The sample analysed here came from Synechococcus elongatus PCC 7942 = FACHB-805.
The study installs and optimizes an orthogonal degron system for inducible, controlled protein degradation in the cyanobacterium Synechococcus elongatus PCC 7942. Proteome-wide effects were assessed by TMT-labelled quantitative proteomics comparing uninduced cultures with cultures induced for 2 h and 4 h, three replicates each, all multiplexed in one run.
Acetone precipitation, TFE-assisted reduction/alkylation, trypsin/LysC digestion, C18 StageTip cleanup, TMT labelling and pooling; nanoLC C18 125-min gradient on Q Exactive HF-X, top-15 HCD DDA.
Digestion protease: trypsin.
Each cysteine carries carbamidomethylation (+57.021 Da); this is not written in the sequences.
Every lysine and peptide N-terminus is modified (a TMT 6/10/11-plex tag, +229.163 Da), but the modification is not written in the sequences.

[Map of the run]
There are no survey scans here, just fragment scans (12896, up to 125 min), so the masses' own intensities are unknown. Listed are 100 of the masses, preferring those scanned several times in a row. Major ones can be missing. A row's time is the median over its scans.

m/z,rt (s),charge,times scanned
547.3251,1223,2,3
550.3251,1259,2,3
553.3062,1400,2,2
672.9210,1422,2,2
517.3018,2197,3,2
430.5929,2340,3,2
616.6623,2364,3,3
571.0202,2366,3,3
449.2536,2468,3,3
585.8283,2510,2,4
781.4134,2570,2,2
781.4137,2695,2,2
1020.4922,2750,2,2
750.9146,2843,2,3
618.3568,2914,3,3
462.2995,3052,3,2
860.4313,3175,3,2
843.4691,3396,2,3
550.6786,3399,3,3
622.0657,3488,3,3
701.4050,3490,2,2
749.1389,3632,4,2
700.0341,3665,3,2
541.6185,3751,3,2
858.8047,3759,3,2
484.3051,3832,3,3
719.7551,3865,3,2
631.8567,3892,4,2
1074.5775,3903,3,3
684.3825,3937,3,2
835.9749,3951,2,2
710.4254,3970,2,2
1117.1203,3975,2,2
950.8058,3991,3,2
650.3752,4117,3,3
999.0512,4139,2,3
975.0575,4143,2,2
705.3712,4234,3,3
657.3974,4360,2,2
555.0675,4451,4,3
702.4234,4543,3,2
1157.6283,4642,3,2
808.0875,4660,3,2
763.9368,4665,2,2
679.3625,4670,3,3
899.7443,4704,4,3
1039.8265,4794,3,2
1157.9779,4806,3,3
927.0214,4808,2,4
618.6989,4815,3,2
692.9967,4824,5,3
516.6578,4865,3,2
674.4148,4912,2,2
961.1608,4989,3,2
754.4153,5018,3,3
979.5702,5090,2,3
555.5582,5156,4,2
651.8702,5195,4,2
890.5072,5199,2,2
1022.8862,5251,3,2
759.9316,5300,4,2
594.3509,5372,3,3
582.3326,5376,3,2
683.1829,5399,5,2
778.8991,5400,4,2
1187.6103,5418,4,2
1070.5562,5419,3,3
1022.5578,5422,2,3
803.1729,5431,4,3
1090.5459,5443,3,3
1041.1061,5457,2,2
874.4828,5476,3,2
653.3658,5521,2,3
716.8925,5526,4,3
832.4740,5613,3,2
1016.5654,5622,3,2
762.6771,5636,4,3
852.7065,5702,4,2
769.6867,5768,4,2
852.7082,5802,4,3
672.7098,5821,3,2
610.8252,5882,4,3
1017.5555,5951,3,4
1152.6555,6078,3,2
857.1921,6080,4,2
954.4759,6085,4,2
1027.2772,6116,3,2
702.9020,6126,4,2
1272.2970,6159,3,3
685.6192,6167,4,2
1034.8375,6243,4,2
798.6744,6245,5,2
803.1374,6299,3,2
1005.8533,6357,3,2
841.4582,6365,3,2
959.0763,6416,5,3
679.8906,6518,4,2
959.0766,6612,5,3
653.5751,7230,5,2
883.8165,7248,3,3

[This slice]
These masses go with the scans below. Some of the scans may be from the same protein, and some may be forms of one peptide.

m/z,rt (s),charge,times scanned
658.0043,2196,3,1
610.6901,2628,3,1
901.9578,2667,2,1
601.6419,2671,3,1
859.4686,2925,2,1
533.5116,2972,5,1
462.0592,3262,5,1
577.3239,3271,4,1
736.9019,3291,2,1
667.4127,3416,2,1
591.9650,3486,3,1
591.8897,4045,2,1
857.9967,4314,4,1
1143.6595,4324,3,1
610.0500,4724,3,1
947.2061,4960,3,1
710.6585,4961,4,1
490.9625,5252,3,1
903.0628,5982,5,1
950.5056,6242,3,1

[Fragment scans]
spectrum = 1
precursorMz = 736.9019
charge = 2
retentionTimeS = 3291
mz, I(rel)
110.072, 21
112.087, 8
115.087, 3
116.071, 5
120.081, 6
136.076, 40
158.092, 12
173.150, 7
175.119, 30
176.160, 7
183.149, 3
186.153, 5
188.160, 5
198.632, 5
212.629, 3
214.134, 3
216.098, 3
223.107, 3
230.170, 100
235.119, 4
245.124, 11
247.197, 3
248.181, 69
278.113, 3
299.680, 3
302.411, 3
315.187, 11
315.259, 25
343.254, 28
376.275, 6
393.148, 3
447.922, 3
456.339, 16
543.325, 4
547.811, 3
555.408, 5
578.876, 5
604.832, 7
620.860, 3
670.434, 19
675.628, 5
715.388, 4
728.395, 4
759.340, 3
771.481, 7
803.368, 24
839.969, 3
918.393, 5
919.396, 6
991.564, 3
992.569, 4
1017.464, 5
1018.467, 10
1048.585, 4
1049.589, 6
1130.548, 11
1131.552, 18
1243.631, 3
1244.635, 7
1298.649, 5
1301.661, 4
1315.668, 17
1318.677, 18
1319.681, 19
Candidates:
- IIVDTYGGYSR (99%)
Peak labels: 175.119 is y(1); 803.368 is y(7); 918.393 is y(8); 1017.464 is y(9); 1130.548 is y(10); 343.254 is b(1); 456.339 is b(2); 555.408 is b(3); 670.434 is b(4); 771.481 is b(5); 991.564 is b(7); 1048.585 is b(8); 158.092 is y(1)-NH3; 245.124 is y(2)-NH3; 315.259 is a(1); 278.113 is internal YGG; 112.087 is imm(R-NH3); 136.076 is imm(Y); 230.170 is tag ion; 992.569 is b(7) M+1

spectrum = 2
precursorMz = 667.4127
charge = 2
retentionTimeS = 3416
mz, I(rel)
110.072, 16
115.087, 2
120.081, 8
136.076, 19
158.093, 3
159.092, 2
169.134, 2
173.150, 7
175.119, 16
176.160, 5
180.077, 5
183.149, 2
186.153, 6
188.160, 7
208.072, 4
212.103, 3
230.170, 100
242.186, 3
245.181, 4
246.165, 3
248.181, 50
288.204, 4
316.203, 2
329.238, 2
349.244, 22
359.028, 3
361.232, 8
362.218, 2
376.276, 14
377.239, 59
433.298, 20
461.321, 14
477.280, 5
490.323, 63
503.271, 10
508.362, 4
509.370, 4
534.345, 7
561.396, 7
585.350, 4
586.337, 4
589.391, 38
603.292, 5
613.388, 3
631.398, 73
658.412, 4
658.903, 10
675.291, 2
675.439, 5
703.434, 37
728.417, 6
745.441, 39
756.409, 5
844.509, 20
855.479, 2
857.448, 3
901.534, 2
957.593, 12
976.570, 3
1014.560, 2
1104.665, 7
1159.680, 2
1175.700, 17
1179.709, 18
Candidates:
- FLVNPTGK (99%)
Peak labels: 376.276 is y(1); 433.298 is y(2); 534.345 is y(3); 631.398 is y(4); 316.203 is y(4)^2; 745.441 is y(5); 844.509 is y(6); 957.593 is y(7); 377.239 is b(1); 490.323 is b(2); 589.391 is b(3); 703.434 is b(4); 901.534 is b(6); 613.388 is y(4)-H2O; 728.417 is y(5)-NH3; 349.244 is a(1); 561.396 is a(3); 675.439 is a(4); 658.412 is precursor-H2O^2; 658.903 is precursor-NH3^2; 212.103 is internal NP; 120.081 is imm(F); 230.170 is tag ion

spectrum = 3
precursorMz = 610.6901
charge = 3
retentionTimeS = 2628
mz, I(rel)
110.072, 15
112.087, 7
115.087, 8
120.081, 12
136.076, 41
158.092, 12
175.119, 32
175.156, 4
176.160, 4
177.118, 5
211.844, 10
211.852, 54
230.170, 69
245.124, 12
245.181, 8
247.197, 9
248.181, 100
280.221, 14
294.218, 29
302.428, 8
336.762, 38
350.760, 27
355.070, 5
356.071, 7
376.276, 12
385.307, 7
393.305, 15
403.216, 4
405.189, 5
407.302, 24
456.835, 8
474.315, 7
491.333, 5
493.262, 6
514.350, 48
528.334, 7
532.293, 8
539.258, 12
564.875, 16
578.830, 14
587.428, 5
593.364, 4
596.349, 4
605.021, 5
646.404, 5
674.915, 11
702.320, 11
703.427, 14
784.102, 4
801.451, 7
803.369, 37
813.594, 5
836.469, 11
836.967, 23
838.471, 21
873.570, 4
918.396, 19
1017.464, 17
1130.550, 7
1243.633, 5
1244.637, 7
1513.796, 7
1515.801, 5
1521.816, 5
Against scan 1, this peptide measures about 357.26 Da heavier. The peaks in common include scan 1's y(1), y(7), y(8), y(9) and y(10). Moved by the same mass: scan 1's b(2) to 813.594 (b(3) here).
Candidates:
- KIIVDTYGGYSR (99%)
Peak labels: 175.119 is y(1); 539.258 is y(5); 702.320 is y(6); 803.369 is y(7); 918.396 is y(8); 1017.464 is y(9); 1130.550 is y(10); 1243.633 is y(11); 587.428 is b(1); 294.218 is b(1)^2; 350.760 is b(2)^2; 813.594 is b(3); 407.302 is b(3)^2; 456.835 is b(4)^2; 514.350 is b(5)^2; 564.875 is b(6)^2; 646.404 is b(7)^2; 674.915 is b(8)^2; 703.427 is b(9)^2; 158.092 is y(1)-NH3; 245.124 is y(2)-NH3; 112.087 is imm(R-NH3); 136.076 is imm(Y); 230.170 is tag ion; 1244.637 is y(11) M+1

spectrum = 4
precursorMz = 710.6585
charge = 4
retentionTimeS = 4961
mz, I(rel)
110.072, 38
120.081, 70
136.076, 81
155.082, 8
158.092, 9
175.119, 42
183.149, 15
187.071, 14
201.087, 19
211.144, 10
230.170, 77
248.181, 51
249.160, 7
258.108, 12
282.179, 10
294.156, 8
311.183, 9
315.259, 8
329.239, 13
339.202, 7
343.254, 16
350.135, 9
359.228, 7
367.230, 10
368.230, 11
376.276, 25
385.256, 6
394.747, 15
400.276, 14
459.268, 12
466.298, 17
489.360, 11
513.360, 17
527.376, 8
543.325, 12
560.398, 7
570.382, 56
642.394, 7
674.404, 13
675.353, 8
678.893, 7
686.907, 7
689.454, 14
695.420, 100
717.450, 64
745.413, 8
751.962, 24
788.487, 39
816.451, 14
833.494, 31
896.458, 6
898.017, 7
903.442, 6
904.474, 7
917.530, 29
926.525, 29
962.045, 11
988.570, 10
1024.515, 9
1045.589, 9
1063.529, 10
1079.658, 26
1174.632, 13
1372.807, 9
Candidates:
- VALGFAEAGEYLPGRPLQVVGTPLR (99%)
Peak labels: 175.119 is y(1); 385.256 is y(3); 543.325 is y(5); 642.394 is y(6); 1079.658 is y(10); 695.420 is y(13)^2; 751.962 is y(14)^2; 833.494 is y(15)^2; 898.017 is y(16)^2; 926.525 is y(17)^2; 962.045 is y(18)^2; 329.239 is b(1); 400.276 is b(2); 513.360 is b(3); 570.382 is b(4); 717.450 is b(5); 788.487 is b(6); 917.530 is b(7); 988.570 is b(8); 1045.589 is b(9); 1174.632 is b(10); 158.092 is y(1)-NH3; 368.230 is y(3)-NH3; 1372.807 is y(13)-NH3; 686.907 is y(13)-NH3^2; 689.454 is a(5); 155.082 is internal PG; 183.149 is internal LP-CO; 187.071 is internal GE; 201.087 is internal AE; 211.144 is internal LP; 258.108 is internal EAG; 311.183 is internal PGR; 339.202 is internal PLQ; 350.135 is internal GEY; 120.081 is imm(F); 136.076 is imm(Y); 230.170 is tag ion

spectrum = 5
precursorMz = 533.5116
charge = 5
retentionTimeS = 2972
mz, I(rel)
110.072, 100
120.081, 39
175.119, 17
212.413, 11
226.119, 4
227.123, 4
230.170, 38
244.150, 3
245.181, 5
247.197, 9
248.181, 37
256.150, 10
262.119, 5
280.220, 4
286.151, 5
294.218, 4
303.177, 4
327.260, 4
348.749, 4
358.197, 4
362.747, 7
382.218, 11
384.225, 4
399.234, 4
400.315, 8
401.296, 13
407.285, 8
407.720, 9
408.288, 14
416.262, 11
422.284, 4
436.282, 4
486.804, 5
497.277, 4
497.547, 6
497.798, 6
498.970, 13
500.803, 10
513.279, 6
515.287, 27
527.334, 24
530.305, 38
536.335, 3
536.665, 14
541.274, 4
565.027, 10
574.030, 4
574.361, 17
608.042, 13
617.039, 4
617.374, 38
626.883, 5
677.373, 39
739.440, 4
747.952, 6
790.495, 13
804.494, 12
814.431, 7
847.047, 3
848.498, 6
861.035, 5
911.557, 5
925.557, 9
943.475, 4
Candidates:
- KHFELRPAGIIEHFNLQR (99%)
Peak labels: 175.119 is y(1); 303.177 is y(2); 416.262 is y(3); 530.305 is y(4); 677.373 is y(5); 814.431 is y(6); 407.720 is y(6)^2; 943.475 is y(7); 294.218 is b(1)^2; 362.747 is b(2)^2; 436.282 is b(3)^2; 500.803 is b(4)^2; 747.952 is b(9)^2; 498.970 is b(9)^3; 804.494 is b(10)^2; 536.665 is b(10)^3; 861.035 is b(11)^2; 574.361 is b(11)^3; 925.557 is b(12)^2; 617.374 is b(12)^3; 286.151 is y(2)-NH3; 399.234 is y(3)-NH3; 513.279 is y(4)-NH3; 626.883 is b(6)-NH3^2; 739.440 is b(9)-NH3^2; 226.119 is internal PAG; 262.119 is internal FN; 382.218 is internal RPAG; 110.072 is imm(H); 120.081 is imm(F); 230.170 is tag ion

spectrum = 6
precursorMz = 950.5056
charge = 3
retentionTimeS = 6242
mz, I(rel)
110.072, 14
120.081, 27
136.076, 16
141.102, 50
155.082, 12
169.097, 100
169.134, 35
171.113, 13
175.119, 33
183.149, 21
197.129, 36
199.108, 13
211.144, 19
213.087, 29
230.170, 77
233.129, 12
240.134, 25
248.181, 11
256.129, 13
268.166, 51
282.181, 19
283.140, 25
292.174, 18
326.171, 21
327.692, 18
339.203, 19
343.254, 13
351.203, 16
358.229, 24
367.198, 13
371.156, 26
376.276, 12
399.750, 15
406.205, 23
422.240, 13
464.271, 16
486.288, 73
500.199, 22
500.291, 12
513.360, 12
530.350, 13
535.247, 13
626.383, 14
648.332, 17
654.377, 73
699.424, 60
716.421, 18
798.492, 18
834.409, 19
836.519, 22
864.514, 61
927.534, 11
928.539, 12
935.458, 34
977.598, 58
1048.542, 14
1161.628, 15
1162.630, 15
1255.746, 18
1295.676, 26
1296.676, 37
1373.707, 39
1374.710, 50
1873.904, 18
Candidates:
- QQPAPLLPASDEPDLLTWLESSGR (99%)
Peak labels: 175.119 is y(1); 406.205 is y(4); 535.247 is y(5); 648.332 is y(6); 834.409 is y(7); 935.458 is y(8); 1048.542 is y(9); 1161.628 is y(10); 1373.707 is y(12); 358.229 is b(1); 486.288 is b(2); 654.377 is b(4); 864.514 is b(6); 977.598 is b(7); 626.383 is a(4); 836.519 is a(6); 256.129 is internal PAS; 282.181 is internal APL; 326.171 is internal PDL; 371.156 is internal PASD; 500.199 is internal PASDE; 230.170 is tag ion; 1162.630 is y(10) M+1; 1374.710 is y(12) M+1

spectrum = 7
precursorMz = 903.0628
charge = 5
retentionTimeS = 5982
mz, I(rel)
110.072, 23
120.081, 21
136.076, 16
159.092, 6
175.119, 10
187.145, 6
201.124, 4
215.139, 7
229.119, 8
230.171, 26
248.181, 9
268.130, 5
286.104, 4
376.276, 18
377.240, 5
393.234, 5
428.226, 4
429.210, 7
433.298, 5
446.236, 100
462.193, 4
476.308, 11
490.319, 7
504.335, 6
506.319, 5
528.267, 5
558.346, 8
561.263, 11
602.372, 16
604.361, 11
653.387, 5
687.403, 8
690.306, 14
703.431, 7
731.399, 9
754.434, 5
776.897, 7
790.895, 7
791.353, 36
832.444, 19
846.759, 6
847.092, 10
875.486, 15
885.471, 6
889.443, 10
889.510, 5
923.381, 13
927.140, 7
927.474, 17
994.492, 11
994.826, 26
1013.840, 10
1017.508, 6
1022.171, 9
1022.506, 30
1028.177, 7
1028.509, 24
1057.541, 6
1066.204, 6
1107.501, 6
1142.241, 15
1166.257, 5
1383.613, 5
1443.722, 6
Candidates:
- YLFTSESVTEGHPDKICDQISDTILDALLTEDPSSR (99%)
Peak labels: 175.119 is y(1); 446.236 is y(4); 561.263 is y(5); 690.306 is y(6); 791.353 is y(7); 393.234 is b(1); 506.319 is b(2); 653.387 is b(3); 754.434 is b(4); 1057.541 is b(7); 1443.722 is b(11); 790.895 is b(12)^2; 846.759 is b(18)^3; 889.443 is b(19)^3; 927.140 is b(20)^3; 994.492 is b(22)^3; 1028.177 is b(23)^3; 428.226 is y(4)-H2O; 429.210 is y(4)-NH3; 187.145 is internal TI-CO; 201.124 is internal VT; 215.139 is internal TI; 229.119 is internal LD; 110.072 is imm(H); 120.081 is imm(F); 136.076 is imm(Y); 230.171 is tag ion; 847.092 is b(18)^3 M+1; 927.474 is b(20)^3 M+1; 994.826 is b(22)^3 M+1

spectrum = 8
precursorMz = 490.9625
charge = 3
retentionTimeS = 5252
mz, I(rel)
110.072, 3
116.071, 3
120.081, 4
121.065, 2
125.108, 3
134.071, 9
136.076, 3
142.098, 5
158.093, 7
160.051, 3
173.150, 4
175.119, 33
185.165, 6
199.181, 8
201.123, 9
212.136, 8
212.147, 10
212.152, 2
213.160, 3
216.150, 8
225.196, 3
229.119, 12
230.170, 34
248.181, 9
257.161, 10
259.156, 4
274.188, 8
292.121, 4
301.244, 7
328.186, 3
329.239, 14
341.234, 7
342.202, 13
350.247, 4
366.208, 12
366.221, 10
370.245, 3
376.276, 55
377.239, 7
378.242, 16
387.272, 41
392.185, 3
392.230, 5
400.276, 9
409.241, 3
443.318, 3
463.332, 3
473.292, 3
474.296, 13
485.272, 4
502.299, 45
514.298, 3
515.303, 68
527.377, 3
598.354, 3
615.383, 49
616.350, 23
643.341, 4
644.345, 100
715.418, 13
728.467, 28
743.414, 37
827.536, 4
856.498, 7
Candidates:
- VADEVLLDLVR (99%)
Peak labels: 175.119 is y(1); 274.188 is y(2); 387.272 is y(3); 502.299 is y(4); 615.383 is y(5); 728.467 is y(6); 827.536 is y(7); 329.239 is b(1); 400.276 is b(2); 515.303 is b(3); 644.345 is b(4); 743.414 is b(5); 856.498 is b(6); 158.093 is y(1)-NH3; 257.161 is y(2)-NH3; 370.245 is y(3)-NH3; 485.272 is y(4)-NH3; 598.354 is y(5)-NH3; 301.244 is a(1); 616.350 is a(4); 715.418 is a(5); 185.165 is internal VL-CO; 201.123 is internal EV-CO; 213.160 is internal VL; 229.119 is internal EV; 328.186 is internal DLV; 342.202 is internal EVL; 230.170 is tag ion

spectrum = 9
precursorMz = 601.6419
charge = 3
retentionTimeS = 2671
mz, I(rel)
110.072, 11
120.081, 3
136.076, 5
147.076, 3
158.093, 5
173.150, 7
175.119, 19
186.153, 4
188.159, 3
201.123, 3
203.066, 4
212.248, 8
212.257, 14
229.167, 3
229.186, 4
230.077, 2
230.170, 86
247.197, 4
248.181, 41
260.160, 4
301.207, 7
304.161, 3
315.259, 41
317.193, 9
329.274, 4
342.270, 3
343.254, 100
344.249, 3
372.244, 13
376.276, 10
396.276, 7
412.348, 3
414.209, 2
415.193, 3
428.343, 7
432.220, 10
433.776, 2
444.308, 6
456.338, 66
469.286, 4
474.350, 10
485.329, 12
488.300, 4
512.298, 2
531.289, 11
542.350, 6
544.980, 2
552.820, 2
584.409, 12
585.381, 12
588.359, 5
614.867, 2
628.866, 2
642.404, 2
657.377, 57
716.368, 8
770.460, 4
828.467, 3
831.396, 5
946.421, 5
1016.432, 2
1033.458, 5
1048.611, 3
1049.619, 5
Candidates:
- AAIGDISDDNAVQER (99%)
Peak labels: 175.119 is y(1); 304.161 is y(2); 432.220 is y(3); 531.289 is y(4); 716.368 is y(6); 831.396 is y(7); 946.421 is y(8); 1033.458 is y(9); 301.207 is b(1); 372.244 is b(2); 485.329 is b(3); 542.350 is b(4); 657.377 is b(5); 770.460 is b(6); 158.093 is y(1)-NH3; 414.209 is y(3)-H2O; 415.193 is y(3)-NH3; 1016.432 is y(9)-NH3; 344.249 is a(2); 230.170 is tag ion

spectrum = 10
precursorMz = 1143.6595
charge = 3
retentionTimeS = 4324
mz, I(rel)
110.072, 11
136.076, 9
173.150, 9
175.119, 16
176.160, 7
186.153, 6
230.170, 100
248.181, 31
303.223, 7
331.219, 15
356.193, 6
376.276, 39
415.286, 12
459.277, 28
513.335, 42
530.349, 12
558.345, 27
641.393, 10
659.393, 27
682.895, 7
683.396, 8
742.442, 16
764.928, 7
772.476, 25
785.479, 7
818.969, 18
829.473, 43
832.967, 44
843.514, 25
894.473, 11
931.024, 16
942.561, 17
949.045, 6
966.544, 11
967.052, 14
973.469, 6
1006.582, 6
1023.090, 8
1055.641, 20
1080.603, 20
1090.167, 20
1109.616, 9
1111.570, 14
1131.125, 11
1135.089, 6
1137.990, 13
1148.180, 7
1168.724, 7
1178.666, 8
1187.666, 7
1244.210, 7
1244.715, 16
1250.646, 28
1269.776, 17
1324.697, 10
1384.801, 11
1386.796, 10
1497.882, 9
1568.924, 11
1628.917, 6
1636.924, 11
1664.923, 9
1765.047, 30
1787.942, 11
Candidates:
- TQVTIAYEDGKPVAIDTILISTQHK (99%)
Peak labels: 376.276 is y(1); 513.335 is y(2); 641.393 is y(3); 742.442 is y(4); 829.473 is y(5); 942.561 is y(6); 1055.641 is y(7); 1168.724 is y(8); 1269.776 is y(9); 1384.801 is y(10); 1497.882 is y(11); 1568.924 is y(12); 1765.047 is y(14); 1090.167 is y(16)^2; 331.219 is b(1); 459.277 is b(2); 558.345 is b(3); 659.393 is b(4); 772.476 is b(5); 843.514 is b(6); 1006.582 is b(7); 1250.646 is b(9); 1664.923 is b(11); 832.967 is b(11)^2; 931.024 is b(13)^2; 966.544 is b(14)^2; 1023.090 is b(15)^2; 1080.603 is b(16)^2; 1131.125 is b(17)^2; 1187.666 is b(18)^2; 1244.210 is b(19)^2; 1178.666 is b(18)-H2O^2; 303.223 is a(1); 530.349 is a(3); 1636.924 is a(11); 1137.990 is precursor-NH3^3; 415.286 is internal GK; 110.072 is imm(H); 136.076 is imm(Y); 230.170 is tag ion; 967.052 is b(14)^2 M+1; 1244.715 is b(19)^2 M+1

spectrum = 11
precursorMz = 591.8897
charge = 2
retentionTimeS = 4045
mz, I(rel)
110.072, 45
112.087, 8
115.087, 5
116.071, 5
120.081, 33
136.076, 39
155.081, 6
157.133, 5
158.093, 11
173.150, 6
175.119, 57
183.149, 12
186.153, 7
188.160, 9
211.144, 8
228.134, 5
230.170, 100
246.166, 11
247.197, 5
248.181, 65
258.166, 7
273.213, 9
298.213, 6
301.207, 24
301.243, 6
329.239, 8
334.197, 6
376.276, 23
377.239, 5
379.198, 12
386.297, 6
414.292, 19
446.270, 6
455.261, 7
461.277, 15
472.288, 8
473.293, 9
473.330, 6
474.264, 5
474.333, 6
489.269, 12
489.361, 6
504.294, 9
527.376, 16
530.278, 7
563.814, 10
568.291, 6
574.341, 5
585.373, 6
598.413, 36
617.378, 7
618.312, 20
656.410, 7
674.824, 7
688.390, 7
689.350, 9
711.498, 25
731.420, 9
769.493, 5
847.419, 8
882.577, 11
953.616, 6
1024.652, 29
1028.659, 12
Candidates:
- ALIALPISR (99%)
Peak labels: 175.119 is y(1); 472.288 is y(4); 585.373 is y(5); 656.410 is y(6); 769.493 is y(7); 882.577 is y(8); 301.207 is b(1); 414.292 is b(2); 527.376 is b(3); 598.413 is b(4); 711.498 is b(5); 158.093 is y(1)-NH3; 455.261 is y(4)-NH3; 228.134 is y(4)-NH3^2; 273.213 is a(1); 386.297 is a(2); 298.213 is internal LIA; 112.087 is imm(R-NH3); 230.170 is tag ion

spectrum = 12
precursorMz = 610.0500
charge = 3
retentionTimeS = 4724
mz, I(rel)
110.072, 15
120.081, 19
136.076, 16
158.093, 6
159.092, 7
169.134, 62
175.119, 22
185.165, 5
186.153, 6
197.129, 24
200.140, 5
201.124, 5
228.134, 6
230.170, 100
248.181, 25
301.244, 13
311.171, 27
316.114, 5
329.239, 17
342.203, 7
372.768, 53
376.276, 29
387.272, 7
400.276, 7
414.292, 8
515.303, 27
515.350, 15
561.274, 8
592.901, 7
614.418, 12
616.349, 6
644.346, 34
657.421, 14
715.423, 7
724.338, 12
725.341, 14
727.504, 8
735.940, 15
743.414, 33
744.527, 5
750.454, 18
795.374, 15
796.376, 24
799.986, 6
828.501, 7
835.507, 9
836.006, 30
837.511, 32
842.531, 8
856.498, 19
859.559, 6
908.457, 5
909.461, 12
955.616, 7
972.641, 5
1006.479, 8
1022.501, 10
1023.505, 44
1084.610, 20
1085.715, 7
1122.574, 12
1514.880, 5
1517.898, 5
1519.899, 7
Against scan 8, the neutral mass is about 357.26 Da heavier. The peaks in common include scan 8's b(1), b(2), b(3), b(4), b(5) and b(6). Shifted by that mass: that scan's y(3) to 744.527 (y(4) here), y(4) to 859.559 (y(5) here), y(5) to 972.641 (y(6) here).
Candidates:
- VADEVLLDLVRK (99%)
Peak labels: 376.276 is y(1); 744.527 is y(4); 372.768 is y(4)^2; 859.559 is y(5); 972.641 is y(6); 592.901 is y(8)^2; 657.421 is y(9)^2; 750.454 is y(11)^2; 329.239 is b(1); 400.276 is b(2); 515.303 is b(3); 644.346 is b(4); 743.414 is b(5); 856.498 is b(6); 1084.610 is b(8); 515.350 is y(2)-NH3; 614.418 is y(3)-NH3; 727.504 is y(4)-NH3; 842.531 is y(5)-NH3; 955.616 is y(6)-NH3; 301.244 is a(1); 616.349 is a(4); 715.423 is a(5); 828.501 is a(6); 316.114 is internal ADE; 342.203 is internal EVL; 230.170 is tag ion

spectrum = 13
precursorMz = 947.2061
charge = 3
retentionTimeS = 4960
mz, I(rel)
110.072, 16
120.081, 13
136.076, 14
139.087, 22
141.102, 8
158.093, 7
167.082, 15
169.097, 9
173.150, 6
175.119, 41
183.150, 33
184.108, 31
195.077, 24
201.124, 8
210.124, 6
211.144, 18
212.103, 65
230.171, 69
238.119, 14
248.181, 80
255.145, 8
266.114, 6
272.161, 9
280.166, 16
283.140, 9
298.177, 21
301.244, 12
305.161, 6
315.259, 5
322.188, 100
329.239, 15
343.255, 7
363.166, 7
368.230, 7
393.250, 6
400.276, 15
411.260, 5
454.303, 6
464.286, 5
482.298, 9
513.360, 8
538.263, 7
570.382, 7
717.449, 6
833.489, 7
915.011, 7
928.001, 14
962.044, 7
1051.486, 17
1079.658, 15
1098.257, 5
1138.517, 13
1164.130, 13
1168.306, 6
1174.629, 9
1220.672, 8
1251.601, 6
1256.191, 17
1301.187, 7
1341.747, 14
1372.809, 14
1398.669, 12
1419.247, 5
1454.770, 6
Same neutral mass as scan 4, in a different charge state and at about the same time. Recurring here: scan 4's b(3), b(4), b(5), b(10), y(1), y(10), y(15)^2 and y(18)^2.
Candidates:
- VALGFAEAGEYLPGRPLQVVGTPLR (90%)
Peak labels: 175.119 is y(1); 1079.658 is y(10); 833.489 is y(15)^2; 962.044 is y(18)^2; 1164.130 is y(22)^2; 1220.672 is y(23)^2; 1256.191 is y(24)^2; 329.239 is b(1); 400.276 is b(2); 513.360 is b(3); 570.382 is b(4); 717.449 is b(5); 1174.629 is b(10); 158.093 is y(1)-NH3; 368.230 is y(3)-NH3; 1372.809 is y(13)-NH3; 301.244 is a(1); 120.081 is imm(F); 136.076 is imm(Y); 230.171 is tag ion

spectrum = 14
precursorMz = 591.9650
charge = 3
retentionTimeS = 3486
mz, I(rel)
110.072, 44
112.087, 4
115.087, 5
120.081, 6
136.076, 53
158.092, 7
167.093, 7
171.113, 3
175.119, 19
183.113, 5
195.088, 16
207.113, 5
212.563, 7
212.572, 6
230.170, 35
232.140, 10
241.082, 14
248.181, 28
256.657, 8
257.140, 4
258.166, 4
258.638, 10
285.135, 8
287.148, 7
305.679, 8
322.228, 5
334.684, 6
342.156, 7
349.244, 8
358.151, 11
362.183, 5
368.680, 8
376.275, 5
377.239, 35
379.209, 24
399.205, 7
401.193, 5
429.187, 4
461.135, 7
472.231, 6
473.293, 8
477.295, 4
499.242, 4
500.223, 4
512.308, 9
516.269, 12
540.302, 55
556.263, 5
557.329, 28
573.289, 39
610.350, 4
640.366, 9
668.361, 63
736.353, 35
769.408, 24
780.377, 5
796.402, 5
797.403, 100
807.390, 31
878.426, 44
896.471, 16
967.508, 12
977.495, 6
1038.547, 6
Candidates:
- FYQEVAAYGHFGR (99%)
Peak labels: 175.119 is y(1); 232.140 is y(2); 379.209 is y(3); 516.269 is y(4); 258.638 is y(4)^2; 573.289 is y(5); 287.148 is y(5)^2; 736.353 is y(6); 368.680 is y(6)^2; 807.390 is y(7); 878.426 is y(8); 977.495 is y(9); 377.239 is b(1); 540.302 is b(2); 668.361 is b(3); 797.403 is b(4); 896.471 is b(5); 967.508 is b(6); 1038.547 is b(7); 158.092 is y(1)-NH3; 362.183 is y(3)-NH3; 499.242 is y(4)-NH3; 556.263 is y(5)-NH3; 780.377 is b(4)-NH3; 349.244 is a(1); 512.308 is a(2); 640.366 is a(3); 769.408 is a(4); 167.093 is internal GH-CO; 171.113 is internal VA; 195.088 is internal GH; 257.140 is internal HF-CO; 285.135 is internal HF; 342.156 is internal GHF; 358.151 is internal YGH; 429.187 is internal AYGH; 110.072 is imm(H); 112.087 is imm(R-NH3); 120.081 is imm(F); 136.076 is imm(Y); 230.170 is tag ion

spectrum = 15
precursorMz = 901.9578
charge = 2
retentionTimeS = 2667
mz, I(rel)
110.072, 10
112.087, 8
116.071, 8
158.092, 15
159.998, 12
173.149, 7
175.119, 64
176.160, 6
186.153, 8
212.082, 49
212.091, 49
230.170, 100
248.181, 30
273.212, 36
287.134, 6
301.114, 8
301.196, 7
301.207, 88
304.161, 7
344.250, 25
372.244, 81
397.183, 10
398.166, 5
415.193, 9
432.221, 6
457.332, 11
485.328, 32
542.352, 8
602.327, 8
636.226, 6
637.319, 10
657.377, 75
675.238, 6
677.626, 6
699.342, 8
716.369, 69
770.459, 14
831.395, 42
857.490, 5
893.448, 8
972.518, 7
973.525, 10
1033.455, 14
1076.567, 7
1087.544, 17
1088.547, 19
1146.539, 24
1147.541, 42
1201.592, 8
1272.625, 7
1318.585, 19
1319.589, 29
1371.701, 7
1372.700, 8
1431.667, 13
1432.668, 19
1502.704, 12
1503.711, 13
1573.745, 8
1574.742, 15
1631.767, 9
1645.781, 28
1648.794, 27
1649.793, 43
The same neutral mass as scan 9, in a different charge state and at about the same time. Shared peaks include that scan's b(5), b(6), y(1), y(2), y(3), y(6), y(7) and y(9).
Candidates:
- AAIGDISDDNAVQER (99%)
Peak labels: 175.119 is y(1); 304.161 is y(2); 432.221 is y(3); 602.327 is y(5); 716.369 is y(6); 831.395 is y(7); 1033.455 is y(9); 1146.539 is y(10); 1318.585 is y(12); 1431.667 is y(13); 1502.704 is y(14); 301.207 is b(1); 372.244 is b(2); 485.328 is b(3); 542.352 is b(4); 657.377 is b(5); 770.459 is b(6); 857.490 is b(7); 972.518 is b(8); 1087.544 is b(9); 1201.592 is b(10); 1272.625 is b(11); 1371.701 is b(12); 158.092 is y(1)-NH3; 287.134 is y(2)-NH3; 415.193 is y(3)-NH3; 699.342 is y(6)-NH3; 273.212 is a(1); 344.250 is a(2); 457.332 is a(3); 893.448 is precursor-NH3^2; 301.114 is internal DNA; 112.087 is imm(R-NH3); 230.170 is tag ion; 1088.547 is b(9) M+1; 1319.589 is y(12) M+1; 1372.700 is b(12) M+1; 1432.668 is y(13) M+1; 1503.711 is y(14) M+1

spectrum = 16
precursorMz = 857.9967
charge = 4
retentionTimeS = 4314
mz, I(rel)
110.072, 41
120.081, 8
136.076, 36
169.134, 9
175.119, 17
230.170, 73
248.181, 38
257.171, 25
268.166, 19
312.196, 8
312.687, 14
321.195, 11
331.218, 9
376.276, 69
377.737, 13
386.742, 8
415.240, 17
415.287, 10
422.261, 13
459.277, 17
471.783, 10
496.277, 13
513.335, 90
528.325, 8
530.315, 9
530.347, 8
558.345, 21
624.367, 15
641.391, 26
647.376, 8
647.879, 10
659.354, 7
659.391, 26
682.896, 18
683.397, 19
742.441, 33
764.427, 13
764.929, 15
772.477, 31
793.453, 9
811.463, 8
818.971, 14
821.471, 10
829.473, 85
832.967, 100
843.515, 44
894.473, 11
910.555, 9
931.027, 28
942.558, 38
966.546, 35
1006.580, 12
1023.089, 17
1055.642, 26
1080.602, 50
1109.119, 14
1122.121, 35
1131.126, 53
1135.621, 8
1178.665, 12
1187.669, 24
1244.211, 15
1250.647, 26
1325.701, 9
Same neutral mass as scan 10, in a different charge state and at about the same time. Recurring here: scan 10's b(19)^2, y(1), y(2), y(3), y(4), y(5), y(6) and y(7).
Candidates:
- TQVTIAYEDGKPVAIDTILISTQHK (99%)
Peak labels: 376.276 is y(1); 513.335 is y(2); 257.171 is y(2)^2; 641.391 is y(3); 742.441 is y(4); 829.473 is y(5); 415.240 is y(5)^2; 942.558 is y(6); 471.783 is y(6)^2; 1055.642 is y(7); 528.325 is y(7)^2; 331.218 is b(1); 459.277 is b(2); 558.345 is b(3); 659.391 is b(4); 772.477 is b(5); 843.515 is b(6); 1006.580 is b(7); 1135.621 is b(8); 1250.647 is b(9); 832.967 is b(11)^2; 931.027 is b(13)^2; 966.546 is b(14)^2; 1023.089 is b(15)^2; 1080.602 is b(16)^2; 1131.126 is b(17)^2; 1187.669 is b(18)^2; 1244.211 is b(19)^2; 624.367 is y(3)-NH3; 312.687 is y(3)-NH3^2; 811.463 is y(5)-H2O; 1122.121 is b(17)-H2O^2; 1178.665 is b(18)-H2O^2; 530.347 is a(3); 268.166 is internal PVA; 415.287 is internal GK; 496.277 is internal PVAID; 530.315 is internal DGK; 659.354 is internal EDGK; 110.072 is imm(H); 136.076 is imm(Y); 230.170 is tag ion

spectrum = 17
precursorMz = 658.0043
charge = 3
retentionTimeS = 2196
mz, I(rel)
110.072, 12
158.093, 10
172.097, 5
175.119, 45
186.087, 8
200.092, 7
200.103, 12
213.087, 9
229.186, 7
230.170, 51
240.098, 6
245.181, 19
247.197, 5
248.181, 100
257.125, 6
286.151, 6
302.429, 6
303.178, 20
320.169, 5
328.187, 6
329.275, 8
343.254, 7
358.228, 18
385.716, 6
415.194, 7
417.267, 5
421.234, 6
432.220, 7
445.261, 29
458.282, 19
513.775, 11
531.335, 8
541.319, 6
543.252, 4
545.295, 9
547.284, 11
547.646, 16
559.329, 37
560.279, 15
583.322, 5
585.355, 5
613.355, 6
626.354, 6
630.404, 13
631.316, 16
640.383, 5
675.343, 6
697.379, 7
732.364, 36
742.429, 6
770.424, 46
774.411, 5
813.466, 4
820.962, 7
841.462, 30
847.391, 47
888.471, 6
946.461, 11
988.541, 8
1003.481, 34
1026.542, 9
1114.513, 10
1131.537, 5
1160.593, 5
Candidates:
- QSPDIAQGVDTAQEQR (99%)
Peak labels: 175.119 is y(1); 303.178 is y(2); 432.220 is y(3); 560.279 is y(4); 631.316 is y(5); 732.364 is y(6); 847.391 is y(7); 946.461 is y(8); 1003.481 is y(9); 1131.537 is y(10); 358.228 is b(1); 445.261 is b(2); 770.424 is b(5); 841.462 is b(6); 1026.542 is b(8); 158.093 is y(1)-NH3; 286.151 is y(2)-NH3; 415.194 is y(3)-NH3; 543.252 is y(4)-NH3; 1114.513 is y(10)-NH3; 417.267 is a(2); 742.429 is a(5); 813.466 is a(6); 186.087 is internal QG; 200.103 is internal AQ; 213.087 is internal PD; 257.125 is internal AQG; 230.170 is tag ion

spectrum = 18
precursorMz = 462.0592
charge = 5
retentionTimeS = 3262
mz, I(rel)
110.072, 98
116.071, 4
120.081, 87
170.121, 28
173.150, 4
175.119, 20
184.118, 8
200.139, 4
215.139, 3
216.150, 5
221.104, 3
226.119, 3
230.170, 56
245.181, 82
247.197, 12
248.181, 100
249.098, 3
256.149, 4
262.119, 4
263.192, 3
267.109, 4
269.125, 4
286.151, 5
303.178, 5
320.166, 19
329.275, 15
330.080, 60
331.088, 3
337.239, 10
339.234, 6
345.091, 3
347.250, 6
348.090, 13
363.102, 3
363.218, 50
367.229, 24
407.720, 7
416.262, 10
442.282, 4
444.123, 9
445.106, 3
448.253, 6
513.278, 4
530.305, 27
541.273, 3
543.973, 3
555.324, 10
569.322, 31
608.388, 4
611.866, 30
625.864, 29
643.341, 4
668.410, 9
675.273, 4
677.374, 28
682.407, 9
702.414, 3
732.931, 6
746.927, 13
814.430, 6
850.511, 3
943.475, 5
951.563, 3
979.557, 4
Relative to scan 5, this peptide measures about 357.26 Da lighter. The peaks in common include scan 5's y(1), y(2), y(3), y(4), y(5), y(6), y(6)^2 and y(7). Shifted by that mass, divided by the ion's charge: that scan's b(2)^2 to 184.118 (b(1)^2 here), b(9)^2 to 569.322 (b(8)^2 here), b(10)^2 to 625.864 (b(9)^2 here), b(11)^2 to 682.407 (b(10)^2 here), b(12)^2 to 746.927 (b(11)^2 here).
Candidates:
- HFELRPAGIIEHFNLQR (99%)
Peak labels: 175.119 is y(1); 303.178 is y(2); 416.262 is y(3); 530.305 is y(4); 677.374 is y(5); 814.430 is y(6); 407.720 is y(6)^2; 943.475 is y(7); 367.229 is b(1); 184.118 is b(1)^2; 643.341 is b(3); 569.322 is b(8)^2; 625.864 is b(9)^2; 682.407 is b(10)^2; 746.927 is b(11)^2; 543.973 is b(12)^3; 286.151 is y(2)-NH3; 513.278 is y(4)-NH3; 448.253 is b(5)-NH3^2; 339.234 is a(1); 226.119 is internal PAG; 249.098 is internal EH-H2O; 262.119 is internal FN; 267.109 is internal EH; 110.072 is imm(H); 120.081 is imm(F); 230.170 is tag ion

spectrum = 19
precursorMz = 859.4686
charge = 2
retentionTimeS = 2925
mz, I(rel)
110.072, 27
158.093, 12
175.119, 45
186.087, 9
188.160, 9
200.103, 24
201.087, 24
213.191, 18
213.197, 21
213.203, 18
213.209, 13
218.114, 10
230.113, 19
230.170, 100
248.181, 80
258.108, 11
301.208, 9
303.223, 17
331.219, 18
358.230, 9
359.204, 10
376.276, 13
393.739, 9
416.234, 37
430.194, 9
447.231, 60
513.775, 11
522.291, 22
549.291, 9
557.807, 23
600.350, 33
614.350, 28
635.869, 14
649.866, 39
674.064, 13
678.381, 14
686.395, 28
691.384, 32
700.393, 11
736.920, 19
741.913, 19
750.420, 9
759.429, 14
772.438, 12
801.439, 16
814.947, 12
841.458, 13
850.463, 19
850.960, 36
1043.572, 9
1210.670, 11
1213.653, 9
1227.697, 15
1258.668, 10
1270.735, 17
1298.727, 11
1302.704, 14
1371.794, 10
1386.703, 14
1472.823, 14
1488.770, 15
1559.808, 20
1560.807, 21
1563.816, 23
Candidates:
- ADTLRQEALATTQA (99%)
Peak labels: 218.114 is y(2); 1302.704 is y(12); 301.208 is b(1); 416.234 is b(2); 1043.572 is b(7); 522.291 is b(7)^2; 557.807 is b(8)^2; 1227.697 is b(9); 614.350 is b(9)^2; 1298.727 is b(10); 649.866 is b(10)^2; 700.393 is b(11)^2; 814.947 is b(13)^2; 200.103 is y(2)-H2O; 201.087 is y(2)-NH3; 513.775 is b(7)-NH3^2; 549.291 is b(8)-NH3^2; 1210.670 is b(9)-NH3; 691.384 is b(11)-H2O^2; 741.913 is b(12)-H2O^2; 1270.735 is a(10); 850.463 is precursor-H2O^2; 850.960 is precursor-NH3^2; 230.170 is tag ion

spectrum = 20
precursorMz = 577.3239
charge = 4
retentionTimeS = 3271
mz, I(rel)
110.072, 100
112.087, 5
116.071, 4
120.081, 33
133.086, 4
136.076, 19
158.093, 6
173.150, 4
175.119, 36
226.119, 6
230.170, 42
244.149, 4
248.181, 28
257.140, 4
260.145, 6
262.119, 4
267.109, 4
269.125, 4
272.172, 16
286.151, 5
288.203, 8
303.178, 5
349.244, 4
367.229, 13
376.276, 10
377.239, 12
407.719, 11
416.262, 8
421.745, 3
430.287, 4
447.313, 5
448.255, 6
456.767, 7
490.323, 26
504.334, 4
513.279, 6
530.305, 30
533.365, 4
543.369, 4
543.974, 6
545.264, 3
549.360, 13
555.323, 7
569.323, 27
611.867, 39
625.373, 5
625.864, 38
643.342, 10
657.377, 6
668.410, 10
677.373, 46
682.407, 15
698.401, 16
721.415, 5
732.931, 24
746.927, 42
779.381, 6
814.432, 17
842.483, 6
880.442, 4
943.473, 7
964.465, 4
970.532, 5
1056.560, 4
The same neutral mass as scan 18, in a different charge state and at about the same time. The peaks in common include scan 18's y(1), y(2), y(3), y(4), y(5), y(6), y(6)^2 and y(7).
Candidates:
- HFELRPAGIIEHFNLQR (99%)
Peak labels: 175.119 is y(1); 303.178 is y(2); 416.262 is y(3); 530.305 is y(4); 677.373 is y(5); 814.432 is y(6); 407.719 is y(6)^2; 943.473 is y(7); 1056.560 is y(8); 555.323 is y(14)^3; 970.532 is y(16)^2; 367.229 is b(1); 643.342 is b(3); 456.767 is b(5)^2; 569.323 is b(8)^2; 625.864 is b(9)^2; 682.407 is b(10)^2; 746.927 is b(11)^2; 543.974 is b(12)^3; 158.093 is y(1)-NH3; 286.151 is y(2)-NH3; 513.279 is y(4)-NH3; 257.140 is y(4)-NH3^2; 448.255 is b(5)-NH3^2; 226.119 is internal PAG; 262.119 is internal FN; 267.109 is internal EH; 110.072 is imm(H); 112.087 is imm(R-NH3); 120.081 is imm(F); 230.170 is tag ion

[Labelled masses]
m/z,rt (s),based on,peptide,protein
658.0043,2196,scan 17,QSPDIAQGVDTAQEQR,metK
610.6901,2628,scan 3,KIIVDTYGGYSR,metK
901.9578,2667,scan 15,AAIGDISDDNAVQER,metK
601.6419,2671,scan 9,AAIGDISDDNAVQER,metK
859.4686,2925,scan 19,ADTLRQEALATTQA,metK
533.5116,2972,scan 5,KHFELRPAGIIEHFNLQR,metK
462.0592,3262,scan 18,HFELRPAGIIEHFNLQR,metK
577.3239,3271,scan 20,HFELRPAGIIEHFNLQR,metK
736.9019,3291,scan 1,IIVDTYGGYSR,metK
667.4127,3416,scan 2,FLVNPTGK,metK
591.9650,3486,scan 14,FYQEVAAYGHFGR,metK
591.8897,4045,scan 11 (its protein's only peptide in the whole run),ALIALPISR,"Transcriptional regulator, XRE family (Q31PI0) (rests on one peptide)"
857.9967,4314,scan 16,TQVTIAYEDGKPVAIDTILISTQHK,metK
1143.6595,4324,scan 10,TQVTIAYEDGKPVAIDTILISTQHK,metK
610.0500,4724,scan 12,VADEVLLDLVRK,metK
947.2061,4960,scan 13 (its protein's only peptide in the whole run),VALGFAEAGEYLPGRPLQVVGTPLR,murG (rests on one peptide)
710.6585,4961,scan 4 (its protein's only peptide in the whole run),VALGFAEAGEYLPGRPLQVVGTPLR,murG (rests on one peptide)
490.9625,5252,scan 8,VADEVLLDLVR,metK
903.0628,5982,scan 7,YLFTSESVTEGHPDKICDQISDTILDALLTEDPSSR,metK
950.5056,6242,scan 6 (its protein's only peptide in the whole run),QQPAPLLPASDEPDLLTWLESSGR,DUF3134 domain-containing protein (Q31RY4) (rests on one peptide)

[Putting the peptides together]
- Scans 1, 2, 3, 5, 7, 8, 9, 10, 12, 14, 15, 16, 17, 18, 19 and 20: 13 peptides of S-adenosylmethionine synthase (metK, Q31KC6). These scans cover residues 5-40, 100-115, 178-217, 244-251, 267-278, 342-370, 379-391 and 404-417 of its 417 residues.